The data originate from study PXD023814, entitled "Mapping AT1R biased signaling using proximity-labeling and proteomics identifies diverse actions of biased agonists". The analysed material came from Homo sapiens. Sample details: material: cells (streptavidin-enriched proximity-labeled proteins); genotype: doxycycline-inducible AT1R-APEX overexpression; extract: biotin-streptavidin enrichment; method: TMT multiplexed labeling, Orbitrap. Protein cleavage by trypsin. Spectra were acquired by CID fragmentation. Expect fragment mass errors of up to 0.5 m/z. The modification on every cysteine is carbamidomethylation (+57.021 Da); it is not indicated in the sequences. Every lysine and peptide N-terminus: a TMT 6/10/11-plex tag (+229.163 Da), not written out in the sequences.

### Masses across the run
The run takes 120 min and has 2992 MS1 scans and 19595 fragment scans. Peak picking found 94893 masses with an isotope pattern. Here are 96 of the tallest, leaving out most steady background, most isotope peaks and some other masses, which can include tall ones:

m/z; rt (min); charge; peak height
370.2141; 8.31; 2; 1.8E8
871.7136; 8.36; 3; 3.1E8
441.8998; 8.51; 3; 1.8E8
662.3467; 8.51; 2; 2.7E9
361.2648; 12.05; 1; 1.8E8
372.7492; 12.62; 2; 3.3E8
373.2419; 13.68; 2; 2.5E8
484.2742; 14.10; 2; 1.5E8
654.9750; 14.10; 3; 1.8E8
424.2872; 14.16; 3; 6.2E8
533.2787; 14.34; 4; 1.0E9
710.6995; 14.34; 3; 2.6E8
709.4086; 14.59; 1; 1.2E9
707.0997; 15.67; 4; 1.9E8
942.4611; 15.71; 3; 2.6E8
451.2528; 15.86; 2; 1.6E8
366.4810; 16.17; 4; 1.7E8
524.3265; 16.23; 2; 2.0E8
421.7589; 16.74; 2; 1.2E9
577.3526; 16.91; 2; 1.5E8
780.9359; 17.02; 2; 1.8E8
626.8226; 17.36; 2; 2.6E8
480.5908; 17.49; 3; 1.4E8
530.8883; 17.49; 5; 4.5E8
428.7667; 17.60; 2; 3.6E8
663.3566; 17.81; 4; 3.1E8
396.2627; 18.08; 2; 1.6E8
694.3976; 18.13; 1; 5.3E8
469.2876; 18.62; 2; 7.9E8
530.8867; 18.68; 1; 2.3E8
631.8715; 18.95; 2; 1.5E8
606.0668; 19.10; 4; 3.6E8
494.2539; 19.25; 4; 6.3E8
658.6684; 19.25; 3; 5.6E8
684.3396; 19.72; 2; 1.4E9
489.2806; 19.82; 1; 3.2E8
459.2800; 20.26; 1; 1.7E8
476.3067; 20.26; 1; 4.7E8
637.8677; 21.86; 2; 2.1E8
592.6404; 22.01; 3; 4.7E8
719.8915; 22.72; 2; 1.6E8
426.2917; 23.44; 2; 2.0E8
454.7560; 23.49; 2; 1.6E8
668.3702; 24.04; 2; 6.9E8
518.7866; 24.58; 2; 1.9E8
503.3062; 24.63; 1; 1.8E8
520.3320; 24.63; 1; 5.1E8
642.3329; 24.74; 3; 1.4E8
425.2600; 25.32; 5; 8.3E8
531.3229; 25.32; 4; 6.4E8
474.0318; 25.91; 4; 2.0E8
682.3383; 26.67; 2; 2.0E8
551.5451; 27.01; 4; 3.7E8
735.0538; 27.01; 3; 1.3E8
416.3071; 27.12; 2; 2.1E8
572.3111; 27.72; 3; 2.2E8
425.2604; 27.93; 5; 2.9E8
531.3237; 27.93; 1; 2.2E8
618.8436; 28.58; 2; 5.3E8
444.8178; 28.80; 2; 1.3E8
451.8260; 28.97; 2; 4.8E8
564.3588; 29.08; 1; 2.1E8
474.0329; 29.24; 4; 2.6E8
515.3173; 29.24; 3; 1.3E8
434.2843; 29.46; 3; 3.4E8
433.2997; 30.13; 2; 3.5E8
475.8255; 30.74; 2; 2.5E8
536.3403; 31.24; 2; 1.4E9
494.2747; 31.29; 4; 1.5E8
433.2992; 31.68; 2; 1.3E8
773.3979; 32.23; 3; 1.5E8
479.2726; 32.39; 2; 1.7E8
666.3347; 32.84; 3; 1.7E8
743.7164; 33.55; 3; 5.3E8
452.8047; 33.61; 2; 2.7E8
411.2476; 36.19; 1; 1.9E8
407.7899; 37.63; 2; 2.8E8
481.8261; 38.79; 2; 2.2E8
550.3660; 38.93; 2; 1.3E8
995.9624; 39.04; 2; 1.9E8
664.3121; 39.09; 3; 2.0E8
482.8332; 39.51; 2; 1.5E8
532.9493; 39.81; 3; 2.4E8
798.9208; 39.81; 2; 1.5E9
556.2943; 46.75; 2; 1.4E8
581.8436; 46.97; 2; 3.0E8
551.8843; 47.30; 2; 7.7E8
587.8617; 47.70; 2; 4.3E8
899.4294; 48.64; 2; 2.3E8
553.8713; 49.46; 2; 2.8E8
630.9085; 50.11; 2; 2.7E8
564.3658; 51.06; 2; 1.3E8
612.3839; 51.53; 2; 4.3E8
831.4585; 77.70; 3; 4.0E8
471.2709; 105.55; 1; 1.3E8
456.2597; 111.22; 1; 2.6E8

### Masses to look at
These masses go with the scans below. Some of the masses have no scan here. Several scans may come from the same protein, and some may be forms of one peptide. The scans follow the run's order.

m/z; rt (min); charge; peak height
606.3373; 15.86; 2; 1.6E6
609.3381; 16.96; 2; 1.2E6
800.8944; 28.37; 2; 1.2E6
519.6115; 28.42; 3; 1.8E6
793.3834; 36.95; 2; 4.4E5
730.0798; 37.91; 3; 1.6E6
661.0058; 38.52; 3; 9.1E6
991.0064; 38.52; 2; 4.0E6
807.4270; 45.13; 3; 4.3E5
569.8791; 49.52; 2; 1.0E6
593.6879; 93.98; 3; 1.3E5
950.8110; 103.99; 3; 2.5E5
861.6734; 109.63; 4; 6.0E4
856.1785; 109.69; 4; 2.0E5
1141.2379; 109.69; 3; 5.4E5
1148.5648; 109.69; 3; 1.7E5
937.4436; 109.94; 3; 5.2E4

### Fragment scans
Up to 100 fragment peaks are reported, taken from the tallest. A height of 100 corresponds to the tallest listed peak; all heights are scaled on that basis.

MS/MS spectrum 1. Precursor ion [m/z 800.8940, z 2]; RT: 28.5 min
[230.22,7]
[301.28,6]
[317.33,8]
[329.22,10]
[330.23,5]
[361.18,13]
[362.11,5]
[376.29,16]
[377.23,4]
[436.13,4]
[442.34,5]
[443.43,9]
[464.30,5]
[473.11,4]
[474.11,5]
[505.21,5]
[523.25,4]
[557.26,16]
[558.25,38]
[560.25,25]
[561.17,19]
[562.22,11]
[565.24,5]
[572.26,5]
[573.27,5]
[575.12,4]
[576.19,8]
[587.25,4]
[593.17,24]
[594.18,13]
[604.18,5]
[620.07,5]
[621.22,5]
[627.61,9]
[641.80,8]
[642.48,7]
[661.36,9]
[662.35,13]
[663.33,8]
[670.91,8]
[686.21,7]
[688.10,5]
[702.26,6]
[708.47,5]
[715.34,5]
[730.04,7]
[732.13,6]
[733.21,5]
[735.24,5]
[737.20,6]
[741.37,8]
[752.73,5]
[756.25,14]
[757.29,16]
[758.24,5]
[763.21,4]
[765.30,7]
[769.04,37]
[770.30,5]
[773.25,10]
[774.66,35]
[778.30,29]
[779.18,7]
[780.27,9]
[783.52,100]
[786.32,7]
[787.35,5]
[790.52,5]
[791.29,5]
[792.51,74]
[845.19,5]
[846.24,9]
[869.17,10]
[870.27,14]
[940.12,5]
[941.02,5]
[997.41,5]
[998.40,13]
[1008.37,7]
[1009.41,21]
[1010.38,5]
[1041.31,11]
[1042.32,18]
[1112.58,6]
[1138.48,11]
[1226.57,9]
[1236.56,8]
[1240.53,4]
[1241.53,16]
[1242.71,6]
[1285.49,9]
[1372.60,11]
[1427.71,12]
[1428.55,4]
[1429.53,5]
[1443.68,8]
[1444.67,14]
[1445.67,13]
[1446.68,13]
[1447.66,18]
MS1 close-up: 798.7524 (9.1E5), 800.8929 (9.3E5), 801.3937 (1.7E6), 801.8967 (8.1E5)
Candidate: SFEYLQNEGER (99%)
Fragment matches: b3 = 593.17, b4 = 756.25, y3 = 361.18, b5 = 869.17, y8 = 1008.37, y6 = 732.13, b2 = 464.30, b6 = 997.41, y5 = 604.18, y7 = 845.19, a3 = 565.24, b8 = 1240.53, a2 = 436.13, y4-NH3 = 473.11, b3-H2O = 575.12

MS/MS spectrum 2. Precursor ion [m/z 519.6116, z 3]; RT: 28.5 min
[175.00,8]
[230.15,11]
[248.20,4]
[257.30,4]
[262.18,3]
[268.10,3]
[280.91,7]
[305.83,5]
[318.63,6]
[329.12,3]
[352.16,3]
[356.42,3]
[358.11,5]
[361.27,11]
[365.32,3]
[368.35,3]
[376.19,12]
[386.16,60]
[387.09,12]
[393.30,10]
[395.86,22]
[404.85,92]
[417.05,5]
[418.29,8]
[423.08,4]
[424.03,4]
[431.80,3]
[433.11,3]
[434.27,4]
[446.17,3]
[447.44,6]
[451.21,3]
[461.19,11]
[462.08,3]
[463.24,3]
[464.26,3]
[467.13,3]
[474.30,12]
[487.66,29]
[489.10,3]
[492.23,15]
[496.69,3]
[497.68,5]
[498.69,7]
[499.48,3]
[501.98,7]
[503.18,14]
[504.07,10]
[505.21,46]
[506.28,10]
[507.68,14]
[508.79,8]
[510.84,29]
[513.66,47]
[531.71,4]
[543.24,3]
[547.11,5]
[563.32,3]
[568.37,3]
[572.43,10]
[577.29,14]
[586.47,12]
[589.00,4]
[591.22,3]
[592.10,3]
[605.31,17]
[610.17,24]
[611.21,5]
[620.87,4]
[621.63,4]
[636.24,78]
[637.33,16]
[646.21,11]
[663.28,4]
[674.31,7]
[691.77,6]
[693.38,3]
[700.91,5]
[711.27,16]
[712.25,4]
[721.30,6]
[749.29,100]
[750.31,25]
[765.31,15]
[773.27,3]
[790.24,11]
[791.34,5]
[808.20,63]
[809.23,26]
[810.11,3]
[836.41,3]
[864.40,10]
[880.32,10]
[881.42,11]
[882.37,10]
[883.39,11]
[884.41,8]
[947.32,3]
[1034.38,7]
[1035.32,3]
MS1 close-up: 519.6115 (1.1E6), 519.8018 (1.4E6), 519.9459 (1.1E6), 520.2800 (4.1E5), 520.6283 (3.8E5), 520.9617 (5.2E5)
Candidate: QFMLPTSHPNR (99%)
Fragment matches: b4 = 749.29, y7²⁺ = 404.85, b3 = 636.24, y7 = 808.20, y3 = 386.16, prec-H2O³⁺ = 513.66, b2 = 505.21, y7 13C = 809.23, b4 13C = 750.31, y5 = 610.17, y6 = 711.27, b3 13C = 637.33, b8-H2O²⁺ = 577.29, b8²⁺ = 586.47, b6²⁺ = 474.30, y3 13C = 387.09, y8²⁺ = 461.19, b2 13C = 506.28, y1 = 175.00, b10²⁺ = 691.77, y5 13C = 611.21, b1 = 358.11, y6 13C = 712.25

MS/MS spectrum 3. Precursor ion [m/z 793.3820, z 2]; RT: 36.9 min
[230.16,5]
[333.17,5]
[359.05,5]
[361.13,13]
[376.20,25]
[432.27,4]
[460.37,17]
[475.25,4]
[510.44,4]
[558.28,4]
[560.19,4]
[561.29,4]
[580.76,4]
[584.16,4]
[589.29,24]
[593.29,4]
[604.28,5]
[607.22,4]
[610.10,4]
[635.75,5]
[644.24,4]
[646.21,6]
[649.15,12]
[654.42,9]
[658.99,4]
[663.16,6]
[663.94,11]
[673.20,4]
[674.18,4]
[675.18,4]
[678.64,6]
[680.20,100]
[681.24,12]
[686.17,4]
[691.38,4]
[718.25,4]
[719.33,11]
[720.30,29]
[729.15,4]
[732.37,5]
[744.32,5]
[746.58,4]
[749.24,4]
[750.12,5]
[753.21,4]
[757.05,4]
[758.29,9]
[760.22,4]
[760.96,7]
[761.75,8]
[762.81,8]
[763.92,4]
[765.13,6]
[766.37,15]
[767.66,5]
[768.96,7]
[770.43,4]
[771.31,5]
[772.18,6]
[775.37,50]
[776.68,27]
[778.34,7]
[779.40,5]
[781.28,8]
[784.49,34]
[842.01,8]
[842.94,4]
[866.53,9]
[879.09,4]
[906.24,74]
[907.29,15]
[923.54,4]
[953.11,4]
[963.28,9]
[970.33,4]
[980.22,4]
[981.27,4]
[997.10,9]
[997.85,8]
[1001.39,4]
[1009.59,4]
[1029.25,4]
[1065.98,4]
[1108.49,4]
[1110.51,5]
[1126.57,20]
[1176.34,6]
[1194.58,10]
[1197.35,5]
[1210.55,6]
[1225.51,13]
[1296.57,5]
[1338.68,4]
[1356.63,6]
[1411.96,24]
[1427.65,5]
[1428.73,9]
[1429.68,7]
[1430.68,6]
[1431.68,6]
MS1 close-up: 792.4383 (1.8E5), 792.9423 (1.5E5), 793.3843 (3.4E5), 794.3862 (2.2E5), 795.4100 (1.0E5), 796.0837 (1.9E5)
Candidate: MVEMADGYAVDR (99%)
Fragment matches: y6 = 680.20, b6 = 906.24, prec-H2O²⁺ = 784.49, b4 = 720.30, b3 = 589.29, b8 or y10 = 1126.57, b2 or y4 = 460.37, b6 13C = 907.29, b1 = 361.13, y11 = 1225.51, y6 13C = 681.24, y8 = 866.53, b7 = 963.28, y7-NH3 = 778.34, b10 = 1296.57, a1 = 333.17, a3 = 561.29, a2 = 432.27

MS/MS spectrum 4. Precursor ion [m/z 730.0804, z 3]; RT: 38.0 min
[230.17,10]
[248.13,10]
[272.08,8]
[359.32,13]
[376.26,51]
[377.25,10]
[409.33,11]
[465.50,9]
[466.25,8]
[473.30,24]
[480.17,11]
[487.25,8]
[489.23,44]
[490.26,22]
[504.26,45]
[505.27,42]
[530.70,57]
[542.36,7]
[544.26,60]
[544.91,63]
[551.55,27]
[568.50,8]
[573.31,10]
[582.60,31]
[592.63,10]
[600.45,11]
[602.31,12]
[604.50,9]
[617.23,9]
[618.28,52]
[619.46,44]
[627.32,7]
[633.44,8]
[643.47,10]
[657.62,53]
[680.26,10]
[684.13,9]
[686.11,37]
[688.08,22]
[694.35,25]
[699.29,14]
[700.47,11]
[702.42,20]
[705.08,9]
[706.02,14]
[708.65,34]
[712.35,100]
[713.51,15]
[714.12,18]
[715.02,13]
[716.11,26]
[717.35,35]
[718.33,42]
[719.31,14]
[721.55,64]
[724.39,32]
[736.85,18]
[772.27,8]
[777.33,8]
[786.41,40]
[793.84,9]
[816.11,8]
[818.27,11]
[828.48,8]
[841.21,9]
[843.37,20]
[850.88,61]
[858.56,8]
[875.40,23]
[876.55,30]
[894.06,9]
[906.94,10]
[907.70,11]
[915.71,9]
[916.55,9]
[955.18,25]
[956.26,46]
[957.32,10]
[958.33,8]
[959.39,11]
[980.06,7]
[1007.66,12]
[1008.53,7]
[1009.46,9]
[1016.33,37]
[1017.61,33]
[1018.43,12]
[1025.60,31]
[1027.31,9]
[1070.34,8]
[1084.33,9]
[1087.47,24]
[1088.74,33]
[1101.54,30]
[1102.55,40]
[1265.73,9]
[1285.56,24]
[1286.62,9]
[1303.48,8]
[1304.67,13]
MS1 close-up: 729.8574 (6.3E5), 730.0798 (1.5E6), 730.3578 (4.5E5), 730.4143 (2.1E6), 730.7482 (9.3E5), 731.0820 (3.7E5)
Candidate: ESRGSVLEPEGTVEIK (99%)
Fragment matches: b14²⁺ = 850.88, b8²⁺ = 544.26, b10²⁺ = 657.62, y3 = 618.28, y1 = 376.26, y2 = 489.23, b13²⁺ = 786.41, b11²⁺ = 686.11, y4 = 717.35, prec-H2O³⁺ = 724.39, y8 = 1101.54, y8²⁺ = 551.55, b8 = 1087.47, y6 = 875.40, y4-H2O = 699.29, b3 = 602.31, y5 = 818.27, y1 13C = 377.25, b9²⁺ = 592.63, y15²⁺ = 915.71, y13²⁺ = 793.84, y6-NH3 = 858.56, b6-NH3 = 828.48, b8-NH3 = 1070.34, y8-H2O²⁺ = 542.36

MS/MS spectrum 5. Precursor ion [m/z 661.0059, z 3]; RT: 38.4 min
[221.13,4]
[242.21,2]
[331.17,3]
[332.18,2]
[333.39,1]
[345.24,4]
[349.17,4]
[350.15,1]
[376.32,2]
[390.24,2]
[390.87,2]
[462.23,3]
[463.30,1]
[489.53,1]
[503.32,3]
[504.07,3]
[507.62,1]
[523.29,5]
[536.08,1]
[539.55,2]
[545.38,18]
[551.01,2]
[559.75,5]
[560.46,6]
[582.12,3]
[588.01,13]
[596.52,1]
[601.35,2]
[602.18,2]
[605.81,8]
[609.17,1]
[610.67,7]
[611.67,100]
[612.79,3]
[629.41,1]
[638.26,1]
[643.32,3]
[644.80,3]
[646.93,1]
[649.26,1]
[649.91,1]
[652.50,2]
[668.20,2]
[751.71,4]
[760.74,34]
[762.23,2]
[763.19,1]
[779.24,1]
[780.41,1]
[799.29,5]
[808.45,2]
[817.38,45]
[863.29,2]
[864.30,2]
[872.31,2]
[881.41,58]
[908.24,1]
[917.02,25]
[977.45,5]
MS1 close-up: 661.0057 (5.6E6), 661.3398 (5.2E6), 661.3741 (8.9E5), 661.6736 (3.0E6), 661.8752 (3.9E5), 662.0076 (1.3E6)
Candidate: IHNANPELTDGQIQAM (99%)
Fragment matches: b14²⁺ = 881.41, b13²⁺ = 817.38, b12²⁺ = 760.74, b9²⁺ = 610.67, b8²⁺ = 559.75, y3 = 349.17, y2 = 221.13, b7²⁺ = 503.32, y3-H2O = 331.17, b9-H2O²⁺ = 601.35, b5²⁺ = 390.24, y3 13C = 350.15

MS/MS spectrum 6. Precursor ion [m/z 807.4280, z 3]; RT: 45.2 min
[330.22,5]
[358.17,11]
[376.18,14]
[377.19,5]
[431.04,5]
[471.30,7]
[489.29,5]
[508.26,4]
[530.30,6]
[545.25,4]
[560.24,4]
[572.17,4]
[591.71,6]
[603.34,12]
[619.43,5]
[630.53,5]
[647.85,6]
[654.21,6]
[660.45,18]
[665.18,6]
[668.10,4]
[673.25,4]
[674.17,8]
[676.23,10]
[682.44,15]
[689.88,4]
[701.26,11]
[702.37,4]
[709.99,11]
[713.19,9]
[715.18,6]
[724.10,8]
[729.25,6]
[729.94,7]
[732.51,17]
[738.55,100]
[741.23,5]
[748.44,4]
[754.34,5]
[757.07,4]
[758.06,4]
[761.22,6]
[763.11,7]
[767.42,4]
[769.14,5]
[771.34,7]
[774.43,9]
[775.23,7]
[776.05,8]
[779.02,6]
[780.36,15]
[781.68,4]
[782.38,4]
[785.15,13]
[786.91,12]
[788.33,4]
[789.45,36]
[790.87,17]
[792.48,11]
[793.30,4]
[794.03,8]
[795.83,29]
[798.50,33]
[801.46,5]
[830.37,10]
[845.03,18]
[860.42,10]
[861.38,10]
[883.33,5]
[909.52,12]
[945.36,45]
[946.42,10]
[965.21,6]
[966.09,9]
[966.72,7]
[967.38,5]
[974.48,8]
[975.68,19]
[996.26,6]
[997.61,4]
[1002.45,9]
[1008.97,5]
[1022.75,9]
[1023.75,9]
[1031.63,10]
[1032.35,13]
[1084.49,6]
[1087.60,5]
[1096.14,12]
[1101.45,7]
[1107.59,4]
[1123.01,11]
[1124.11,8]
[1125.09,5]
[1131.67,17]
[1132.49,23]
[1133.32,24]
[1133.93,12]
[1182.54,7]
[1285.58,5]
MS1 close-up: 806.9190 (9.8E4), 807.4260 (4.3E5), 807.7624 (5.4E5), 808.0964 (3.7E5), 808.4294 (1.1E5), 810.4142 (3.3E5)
Candidate: no peptide assigned

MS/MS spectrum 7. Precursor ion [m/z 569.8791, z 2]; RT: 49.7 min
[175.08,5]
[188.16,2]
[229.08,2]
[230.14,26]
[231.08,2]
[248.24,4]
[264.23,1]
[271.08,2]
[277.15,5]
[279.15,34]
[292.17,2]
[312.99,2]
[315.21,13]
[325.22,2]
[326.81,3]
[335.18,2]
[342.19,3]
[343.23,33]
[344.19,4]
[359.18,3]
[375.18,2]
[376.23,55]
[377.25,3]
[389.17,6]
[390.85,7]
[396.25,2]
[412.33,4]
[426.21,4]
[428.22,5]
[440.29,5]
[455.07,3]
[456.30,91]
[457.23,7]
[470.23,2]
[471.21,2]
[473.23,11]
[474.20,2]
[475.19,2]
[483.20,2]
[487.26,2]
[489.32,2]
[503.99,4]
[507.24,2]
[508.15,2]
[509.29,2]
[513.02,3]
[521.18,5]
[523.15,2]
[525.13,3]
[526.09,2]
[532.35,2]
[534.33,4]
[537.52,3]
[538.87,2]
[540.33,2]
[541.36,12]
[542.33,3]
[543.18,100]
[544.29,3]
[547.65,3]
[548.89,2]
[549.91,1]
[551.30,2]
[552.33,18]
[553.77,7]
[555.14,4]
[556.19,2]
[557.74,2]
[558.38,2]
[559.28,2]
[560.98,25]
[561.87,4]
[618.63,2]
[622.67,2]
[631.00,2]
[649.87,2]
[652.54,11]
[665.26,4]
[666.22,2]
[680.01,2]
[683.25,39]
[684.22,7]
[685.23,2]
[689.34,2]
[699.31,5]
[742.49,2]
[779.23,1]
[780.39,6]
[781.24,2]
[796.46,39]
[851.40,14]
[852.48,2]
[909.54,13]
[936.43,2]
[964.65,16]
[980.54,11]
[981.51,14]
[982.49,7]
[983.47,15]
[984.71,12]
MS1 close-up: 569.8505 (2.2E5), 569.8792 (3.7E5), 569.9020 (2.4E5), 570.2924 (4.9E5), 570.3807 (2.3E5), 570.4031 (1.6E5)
Candidate: ILPVQAIR (99%)
Fragment matches: b2 = 456.30, y7 = 796.46, y6 = 683.25, b1 = 343.23, prec-H2O²⁺ = 560.98, b7 = 964.65, b6 = 851.40, a1 = 315.21, b4 = 652.54, b2 13C = 457.23, y6 13C = 684.22, b5 = 780.39, a2 = 428.22, y1 = 175.08, y3 = 359.18, b6 13C = 852.48, y4 = 487.26, b5 13C = 781.24

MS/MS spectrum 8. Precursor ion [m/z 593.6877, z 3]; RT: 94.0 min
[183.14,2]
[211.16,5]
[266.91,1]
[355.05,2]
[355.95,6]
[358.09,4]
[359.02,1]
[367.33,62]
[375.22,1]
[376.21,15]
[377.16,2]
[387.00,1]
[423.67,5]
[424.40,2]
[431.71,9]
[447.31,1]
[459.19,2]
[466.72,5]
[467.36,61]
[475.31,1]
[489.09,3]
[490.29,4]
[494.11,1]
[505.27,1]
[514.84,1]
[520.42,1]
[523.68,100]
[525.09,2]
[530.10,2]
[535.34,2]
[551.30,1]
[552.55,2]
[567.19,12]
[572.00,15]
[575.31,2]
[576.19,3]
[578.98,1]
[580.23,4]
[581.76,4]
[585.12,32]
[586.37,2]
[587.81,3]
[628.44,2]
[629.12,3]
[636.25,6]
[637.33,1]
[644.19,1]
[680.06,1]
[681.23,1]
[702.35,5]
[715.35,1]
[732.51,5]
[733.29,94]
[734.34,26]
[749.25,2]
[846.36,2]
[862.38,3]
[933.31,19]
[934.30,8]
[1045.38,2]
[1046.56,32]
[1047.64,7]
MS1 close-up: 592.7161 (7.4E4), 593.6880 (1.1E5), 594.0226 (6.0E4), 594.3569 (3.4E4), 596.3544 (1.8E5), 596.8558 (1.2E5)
Candidate: M[Oxidation]DQLEALKK (90%)
Fragment matches: b7²⁺ or y5²⁺ = 523.68, b4 = 733.29, b4²⁺ or y2²⁺ = 367.33, b6²⁺ = 467.36, y5 = 1046.56, b4 13C = 734.34, b6 = 933.31, y6-NH3²⁺ = 572.00, y1 = 376.21, b5²⁺ = 431.71, b6 13C = 934.30, y5 13C = 1047.64, y3²⁺ = 423.67, y6²⁺ = 580.23, b5 = 862.38

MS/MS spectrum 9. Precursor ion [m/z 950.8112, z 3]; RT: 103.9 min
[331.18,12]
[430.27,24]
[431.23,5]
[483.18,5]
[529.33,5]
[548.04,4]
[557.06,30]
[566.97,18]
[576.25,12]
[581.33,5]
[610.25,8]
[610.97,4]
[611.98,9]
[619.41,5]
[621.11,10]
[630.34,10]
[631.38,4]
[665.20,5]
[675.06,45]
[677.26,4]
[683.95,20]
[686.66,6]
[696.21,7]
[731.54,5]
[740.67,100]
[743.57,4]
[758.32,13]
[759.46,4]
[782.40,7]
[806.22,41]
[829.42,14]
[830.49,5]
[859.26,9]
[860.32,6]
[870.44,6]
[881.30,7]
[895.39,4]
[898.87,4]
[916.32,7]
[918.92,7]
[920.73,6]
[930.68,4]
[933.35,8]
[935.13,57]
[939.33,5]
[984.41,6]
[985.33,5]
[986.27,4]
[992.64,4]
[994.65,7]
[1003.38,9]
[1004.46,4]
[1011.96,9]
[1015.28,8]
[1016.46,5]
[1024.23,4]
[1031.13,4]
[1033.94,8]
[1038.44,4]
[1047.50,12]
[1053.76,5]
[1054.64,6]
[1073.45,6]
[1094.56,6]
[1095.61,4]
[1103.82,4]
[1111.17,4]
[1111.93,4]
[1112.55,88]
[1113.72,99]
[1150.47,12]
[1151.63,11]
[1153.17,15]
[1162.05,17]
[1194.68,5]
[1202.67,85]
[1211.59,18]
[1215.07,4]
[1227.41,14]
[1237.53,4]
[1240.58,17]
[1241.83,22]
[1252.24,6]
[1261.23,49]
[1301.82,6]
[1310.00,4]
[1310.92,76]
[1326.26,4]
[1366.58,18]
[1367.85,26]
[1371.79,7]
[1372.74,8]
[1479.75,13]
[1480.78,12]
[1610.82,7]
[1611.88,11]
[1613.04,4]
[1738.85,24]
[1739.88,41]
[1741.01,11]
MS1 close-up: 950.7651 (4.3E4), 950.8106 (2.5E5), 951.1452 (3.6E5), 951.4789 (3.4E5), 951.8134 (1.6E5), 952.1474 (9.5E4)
Candidate: GFFDYGSFSEIMQPWAQTVVVGR (99%)
Fragment matches: b11²⁺ = 740.67, y10 = 1112.55, b12²⁺ = 806.22, y10²⁺ = 557.06, b13 = 1738.85, y4 = 430.27, b10²⁺ = 683.95, b10 = 1366.58, y11 = 1240.58, y8 = 829.42, y7 = 758.32, b11 = 1479.75, y3 = 331.18, b11 13C = 1480.78, b8 = 1150.47, y11²⁺ = 621.11, y6 = 630.34, b7 = 1003.38, b5 = 859.26, b15²⁺ = 1011.96, y11-H2O²⁺ = 611.98, b4 = 696.21, b6 = 916.32, y12 = 1371.79, b12 = 1610.82, b5 13C = 860.32, y10-H2O = 1094.56, y8 13C = 830.49, y4 13C = 431.23, y5 = 529.33, b3 = 581.33, y7 13C = 759.46, b7 13C = 1004.46, y6 13C = 631.38, b9 = 1237.53

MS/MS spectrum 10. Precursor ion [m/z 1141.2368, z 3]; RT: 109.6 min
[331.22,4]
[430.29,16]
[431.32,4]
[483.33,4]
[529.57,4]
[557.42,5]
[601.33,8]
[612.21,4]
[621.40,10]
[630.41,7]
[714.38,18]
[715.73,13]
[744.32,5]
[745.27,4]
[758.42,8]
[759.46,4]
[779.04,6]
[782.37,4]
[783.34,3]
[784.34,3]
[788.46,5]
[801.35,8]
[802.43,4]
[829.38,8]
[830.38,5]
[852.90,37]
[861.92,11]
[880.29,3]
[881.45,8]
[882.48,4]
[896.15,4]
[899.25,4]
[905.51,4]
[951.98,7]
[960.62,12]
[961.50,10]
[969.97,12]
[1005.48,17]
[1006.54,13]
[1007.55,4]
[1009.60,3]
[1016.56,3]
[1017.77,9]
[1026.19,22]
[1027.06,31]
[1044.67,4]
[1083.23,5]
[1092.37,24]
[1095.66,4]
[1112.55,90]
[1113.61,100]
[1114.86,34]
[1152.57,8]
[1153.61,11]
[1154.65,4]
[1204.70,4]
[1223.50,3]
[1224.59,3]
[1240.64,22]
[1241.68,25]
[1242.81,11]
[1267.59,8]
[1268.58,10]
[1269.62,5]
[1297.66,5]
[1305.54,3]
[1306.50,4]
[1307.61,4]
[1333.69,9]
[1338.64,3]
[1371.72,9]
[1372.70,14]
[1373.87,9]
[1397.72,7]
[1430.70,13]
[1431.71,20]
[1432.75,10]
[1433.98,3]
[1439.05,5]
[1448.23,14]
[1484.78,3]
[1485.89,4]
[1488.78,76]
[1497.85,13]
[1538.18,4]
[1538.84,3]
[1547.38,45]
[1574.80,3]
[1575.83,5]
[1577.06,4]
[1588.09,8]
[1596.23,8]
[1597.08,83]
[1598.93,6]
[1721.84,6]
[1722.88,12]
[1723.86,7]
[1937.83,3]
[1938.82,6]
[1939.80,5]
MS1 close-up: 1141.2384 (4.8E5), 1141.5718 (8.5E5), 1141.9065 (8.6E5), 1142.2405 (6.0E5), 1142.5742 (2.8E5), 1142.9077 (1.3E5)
Relative to scan 9, this peptide measures about 571.28 Da heavier. The peaks in common include scan 9's y3, y4, y6, y7, y8, y10, y11 and y12. Shifted by that mass: scan 9's b3 to 1152.57 (b8 here), b4 to 1267.59 (b9 here), b5 to 1430.70 (b10 here), b7 to 1574.80 (b12 here), b8 to 1721.84 (b13 here).
Candidate: GQWLSGFFDYGSFSEIMQPWAQTVVVGR (99%)
Fragment matches: y10 = 1112.55, b16²⁺ = 1026.19, y11 = 1240.64, b4 = 714.38, b7 = 1005.48, y4 = 430.29, b10 = 1430.70, b7 13C = 1006.54, b15-H2O²⁺ = 960.62, y12 = 1371.72, y8 = 829.38, b26²⁺ = 1596.23, b8 = 1152.57, b3 = 601.33, b9 = 1267.59, y7 = 758.42, b5 = 801.35, y6 = 630.41, b13 = 1721.84, y8 13C = 830.38, b5 13C = 802.43, y7 13C = 759.46, y10-NH3 = 1095.66, y4 13C = 431.32, y3 = 331.22, b12 = 1574.80, b15 = 1937.83, b5-NH3 = 784.34, y13 = 1484.78

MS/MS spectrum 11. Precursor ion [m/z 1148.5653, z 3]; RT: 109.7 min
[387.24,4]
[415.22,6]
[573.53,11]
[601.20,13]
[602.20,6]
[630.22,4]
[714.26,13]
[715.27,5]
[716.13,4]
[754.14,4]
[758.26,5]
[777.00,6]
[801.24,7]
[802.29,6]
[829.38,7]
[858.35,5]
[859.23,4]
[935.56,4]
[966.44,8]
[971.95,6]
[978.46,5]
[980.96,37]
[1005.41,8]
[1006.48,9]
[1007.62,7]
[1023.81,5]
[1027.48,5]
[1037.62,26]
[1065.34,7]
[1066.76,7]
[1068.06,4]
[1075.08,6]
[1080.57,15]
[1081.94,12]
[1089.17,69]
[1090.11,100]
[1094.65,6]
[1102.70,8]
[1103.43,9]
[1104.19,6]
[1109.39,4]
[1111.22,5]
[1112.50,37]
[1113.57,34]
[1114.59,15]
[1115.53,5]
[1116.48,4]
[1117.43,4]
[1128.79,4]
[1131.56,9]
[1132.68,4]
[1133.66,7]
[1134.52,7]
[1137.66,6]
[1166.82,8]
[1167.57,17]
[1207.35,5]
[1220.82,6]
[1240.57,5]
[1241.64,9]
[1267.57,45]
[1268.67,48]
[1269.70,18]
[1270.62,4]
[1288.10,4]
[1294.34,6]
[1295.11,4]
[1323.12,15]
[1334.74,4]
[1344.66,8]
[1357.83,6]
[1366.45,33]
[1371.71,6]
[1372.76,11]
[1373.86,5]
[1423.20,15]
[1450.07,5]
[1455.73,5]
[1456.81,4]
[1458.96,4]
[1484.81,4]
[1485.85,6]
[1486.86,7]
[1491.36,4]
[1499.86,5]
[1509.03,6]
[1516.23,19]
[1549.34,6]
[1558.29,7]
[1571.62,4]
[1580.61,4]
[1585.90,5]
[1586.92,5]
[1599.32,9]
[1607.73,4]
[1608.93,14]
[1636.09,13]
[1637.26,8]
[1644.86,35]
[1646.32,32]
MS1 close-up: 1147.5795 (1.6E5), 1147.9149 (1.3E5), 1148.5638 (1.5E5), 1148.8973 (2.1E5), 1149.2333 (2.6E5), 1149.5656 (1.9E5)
Relative to scan 10, the neutral mass is about 21.99 Da heavier. Recurring here: that scan's b9, y6, y7, y8, y10, y11, y12 and y13.
Candidate: GQWLSGFFDYGSFSEIMQPWAQTVVVGR and a sodium ion in place of a proton (+21.982 Da), position not fixed by the fragments (90%)
Fragment matches: y19²⁺ = 1089.17, b9 = 1267.57, y10 = 1112.50, b4 = 714.26, b3 = 601.20, b17²⁺ = 1102.70, b7 = 1005.41, y8 = 829.38, b8-H2O = 1134.52, b3 13C = 602.20, y12 = 1371.71, b6 = 858.35, b4 13C = 715.27, y7 = 758.26, y11 = 1240.57, y16²⁺ = 935.56, y6 = 630.22, y13 = 1484.81, a2 = 387.24

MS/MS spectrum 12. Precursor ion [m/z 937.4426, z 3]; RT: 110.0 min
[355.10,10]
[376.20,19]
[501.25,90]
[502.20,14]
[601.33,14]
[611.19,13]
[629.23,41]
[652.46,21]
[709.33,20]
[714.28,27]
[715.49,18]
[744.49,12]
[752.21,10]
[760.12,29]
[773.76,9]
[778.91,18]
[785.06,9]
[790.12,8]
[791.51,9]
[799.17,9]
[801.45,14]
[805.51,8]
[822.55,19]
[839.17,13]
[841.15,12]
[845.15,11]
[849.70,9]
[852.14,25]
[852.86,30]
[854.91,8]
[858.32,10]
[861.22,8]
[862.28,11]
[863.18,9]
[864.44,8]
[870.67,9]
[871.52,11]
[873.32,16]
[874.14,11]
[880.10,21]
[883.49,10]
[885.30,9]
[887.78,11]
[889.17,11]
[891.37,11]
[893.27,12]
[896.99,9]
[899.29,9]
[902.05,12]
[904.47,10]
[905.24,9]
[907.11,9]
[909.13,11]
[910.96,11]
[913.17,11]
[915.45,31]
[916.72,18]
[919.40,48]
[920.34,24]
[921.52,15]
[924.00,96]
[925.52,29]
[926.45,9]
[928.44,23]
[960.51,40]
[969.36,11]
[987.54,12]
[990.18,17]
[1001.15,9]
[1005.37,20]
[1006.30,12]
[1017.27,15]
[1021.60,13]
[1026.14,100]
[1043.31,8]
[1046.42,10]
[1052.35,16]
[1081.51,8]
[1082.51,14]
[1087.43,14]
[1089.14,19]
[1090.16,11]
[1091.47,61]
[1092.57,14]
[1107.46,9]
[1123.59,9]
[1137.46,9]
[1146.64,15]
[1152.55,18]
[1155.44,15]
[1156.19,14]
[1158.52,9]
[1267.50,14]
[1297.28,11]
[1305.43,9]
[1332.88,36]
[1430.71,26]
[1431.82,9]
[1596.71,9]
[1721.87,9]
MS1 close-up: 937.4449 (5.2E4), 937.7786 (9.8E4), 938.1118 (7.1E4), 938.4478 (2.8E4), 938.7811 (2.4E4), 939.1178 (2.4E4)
Relative to scan 10, the neutral mass is about 611.38 Da lighter. The peaks in common include scan 10's b4, b5, b7, b8, b9, b10, b13 and b16²⁺. Moved by the same mass: scan 10's y10 to 501.25 (y4 here), y11 to 629.23 (y5 here), y12 to 760.12 (y6 here), y13 to 873.32 (y7 here).
Candidate: GQWLSGFFDYGSFSEIMQPWAQ (99%)
Fragment matches: b16²⁺ = 1026.14, y4 = 501.25, b17²⁺ = 1091.47, y5 = 629.23, b15-H2O²⁺ = 960.51, b21²⁺ = 1332.88, y6 = 760.12, b4 = 714.28, b10 = 1430.71, b7 = 1005.37, b8 = 1152.55, y7 = 873.32, b18²⁺ = 1155.44, b9 = 1267.50, b3 = 601.33, b5 = 801.45, y4 13C = 502.20, y5-H2O = 611.19, b11²⁺ = 744.49, b7 13C = 1006.30, y7 13C = 874.14, b20²⁺ = 1297.28, b15²⁺ = 969.36, b6 = 858.32, b10 13C = 1431.82, b13 = 1721.87, b13²⁺ = 861.22

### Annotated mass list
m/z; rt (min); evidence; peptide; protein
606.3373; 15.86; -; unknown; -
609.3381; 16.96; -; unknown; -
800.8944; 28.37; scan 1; SFEYLQNEGER; ACACA (or a close relative)
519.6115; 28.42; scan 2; QFMLPTSHPNR; ACACA
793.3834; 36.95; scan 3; MVEMADGYAVDR; HNRNPL
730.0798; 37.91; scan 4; ESRGSVLEPEGTVEIK; ACACA
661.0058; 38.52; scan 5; IHNANPELTDGQIQAM; ACACA
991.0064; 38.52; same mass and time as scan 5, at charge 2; IHNANPELTDGQIQAM; ACACA
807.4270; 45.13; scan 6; unknown; -
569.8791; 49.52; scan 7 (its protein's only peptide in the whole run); ILPVQAIR; PLCB1 (rests on one peptide)
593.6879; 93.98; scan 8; M[Oxidation]DQLEALKK; VTA1
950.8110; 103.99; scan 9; GFFDYGSFSEIMQPWAQTVVVGR; ACACA
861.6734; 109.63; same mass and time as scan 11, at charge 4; GQWLSGFFDYGSFSEIMQPWAQTVVVGR with a sodium ion in place of a proton (+21.982 Da); the site is not settled; ACACA
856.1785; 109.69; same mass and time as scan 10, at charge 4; GQWLSGFFDYGSFSEIMQPWAQTVVVGR; ACACA
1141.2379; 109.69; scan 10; GQWLSGFFDYGSFSEIMQPWAQTVVVGR; ACACA
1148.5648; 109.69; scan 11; GQWLSGFFDYGSFSEIMQPWAQTVVVGR and a sodium ion in place of a proton (+21.982 Da), position not fixed by the fragments; ACACA
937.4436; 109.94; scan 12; GQWLSGFFDYGSFSEIMQPWAQ; ACACA

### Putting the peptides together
- Scans 1, 2, 4, 5, 9, 10, 11 and 12: 7 peptides of Acetyl-CoA carboxylase 1 (ACACA, Q13085). These scans cover residues 1181-1191, 1438-1448, 1948-1975, 2112-2127 and 2232-2247 of its 2346 residues. 1 of the peptides could also come from a close relative.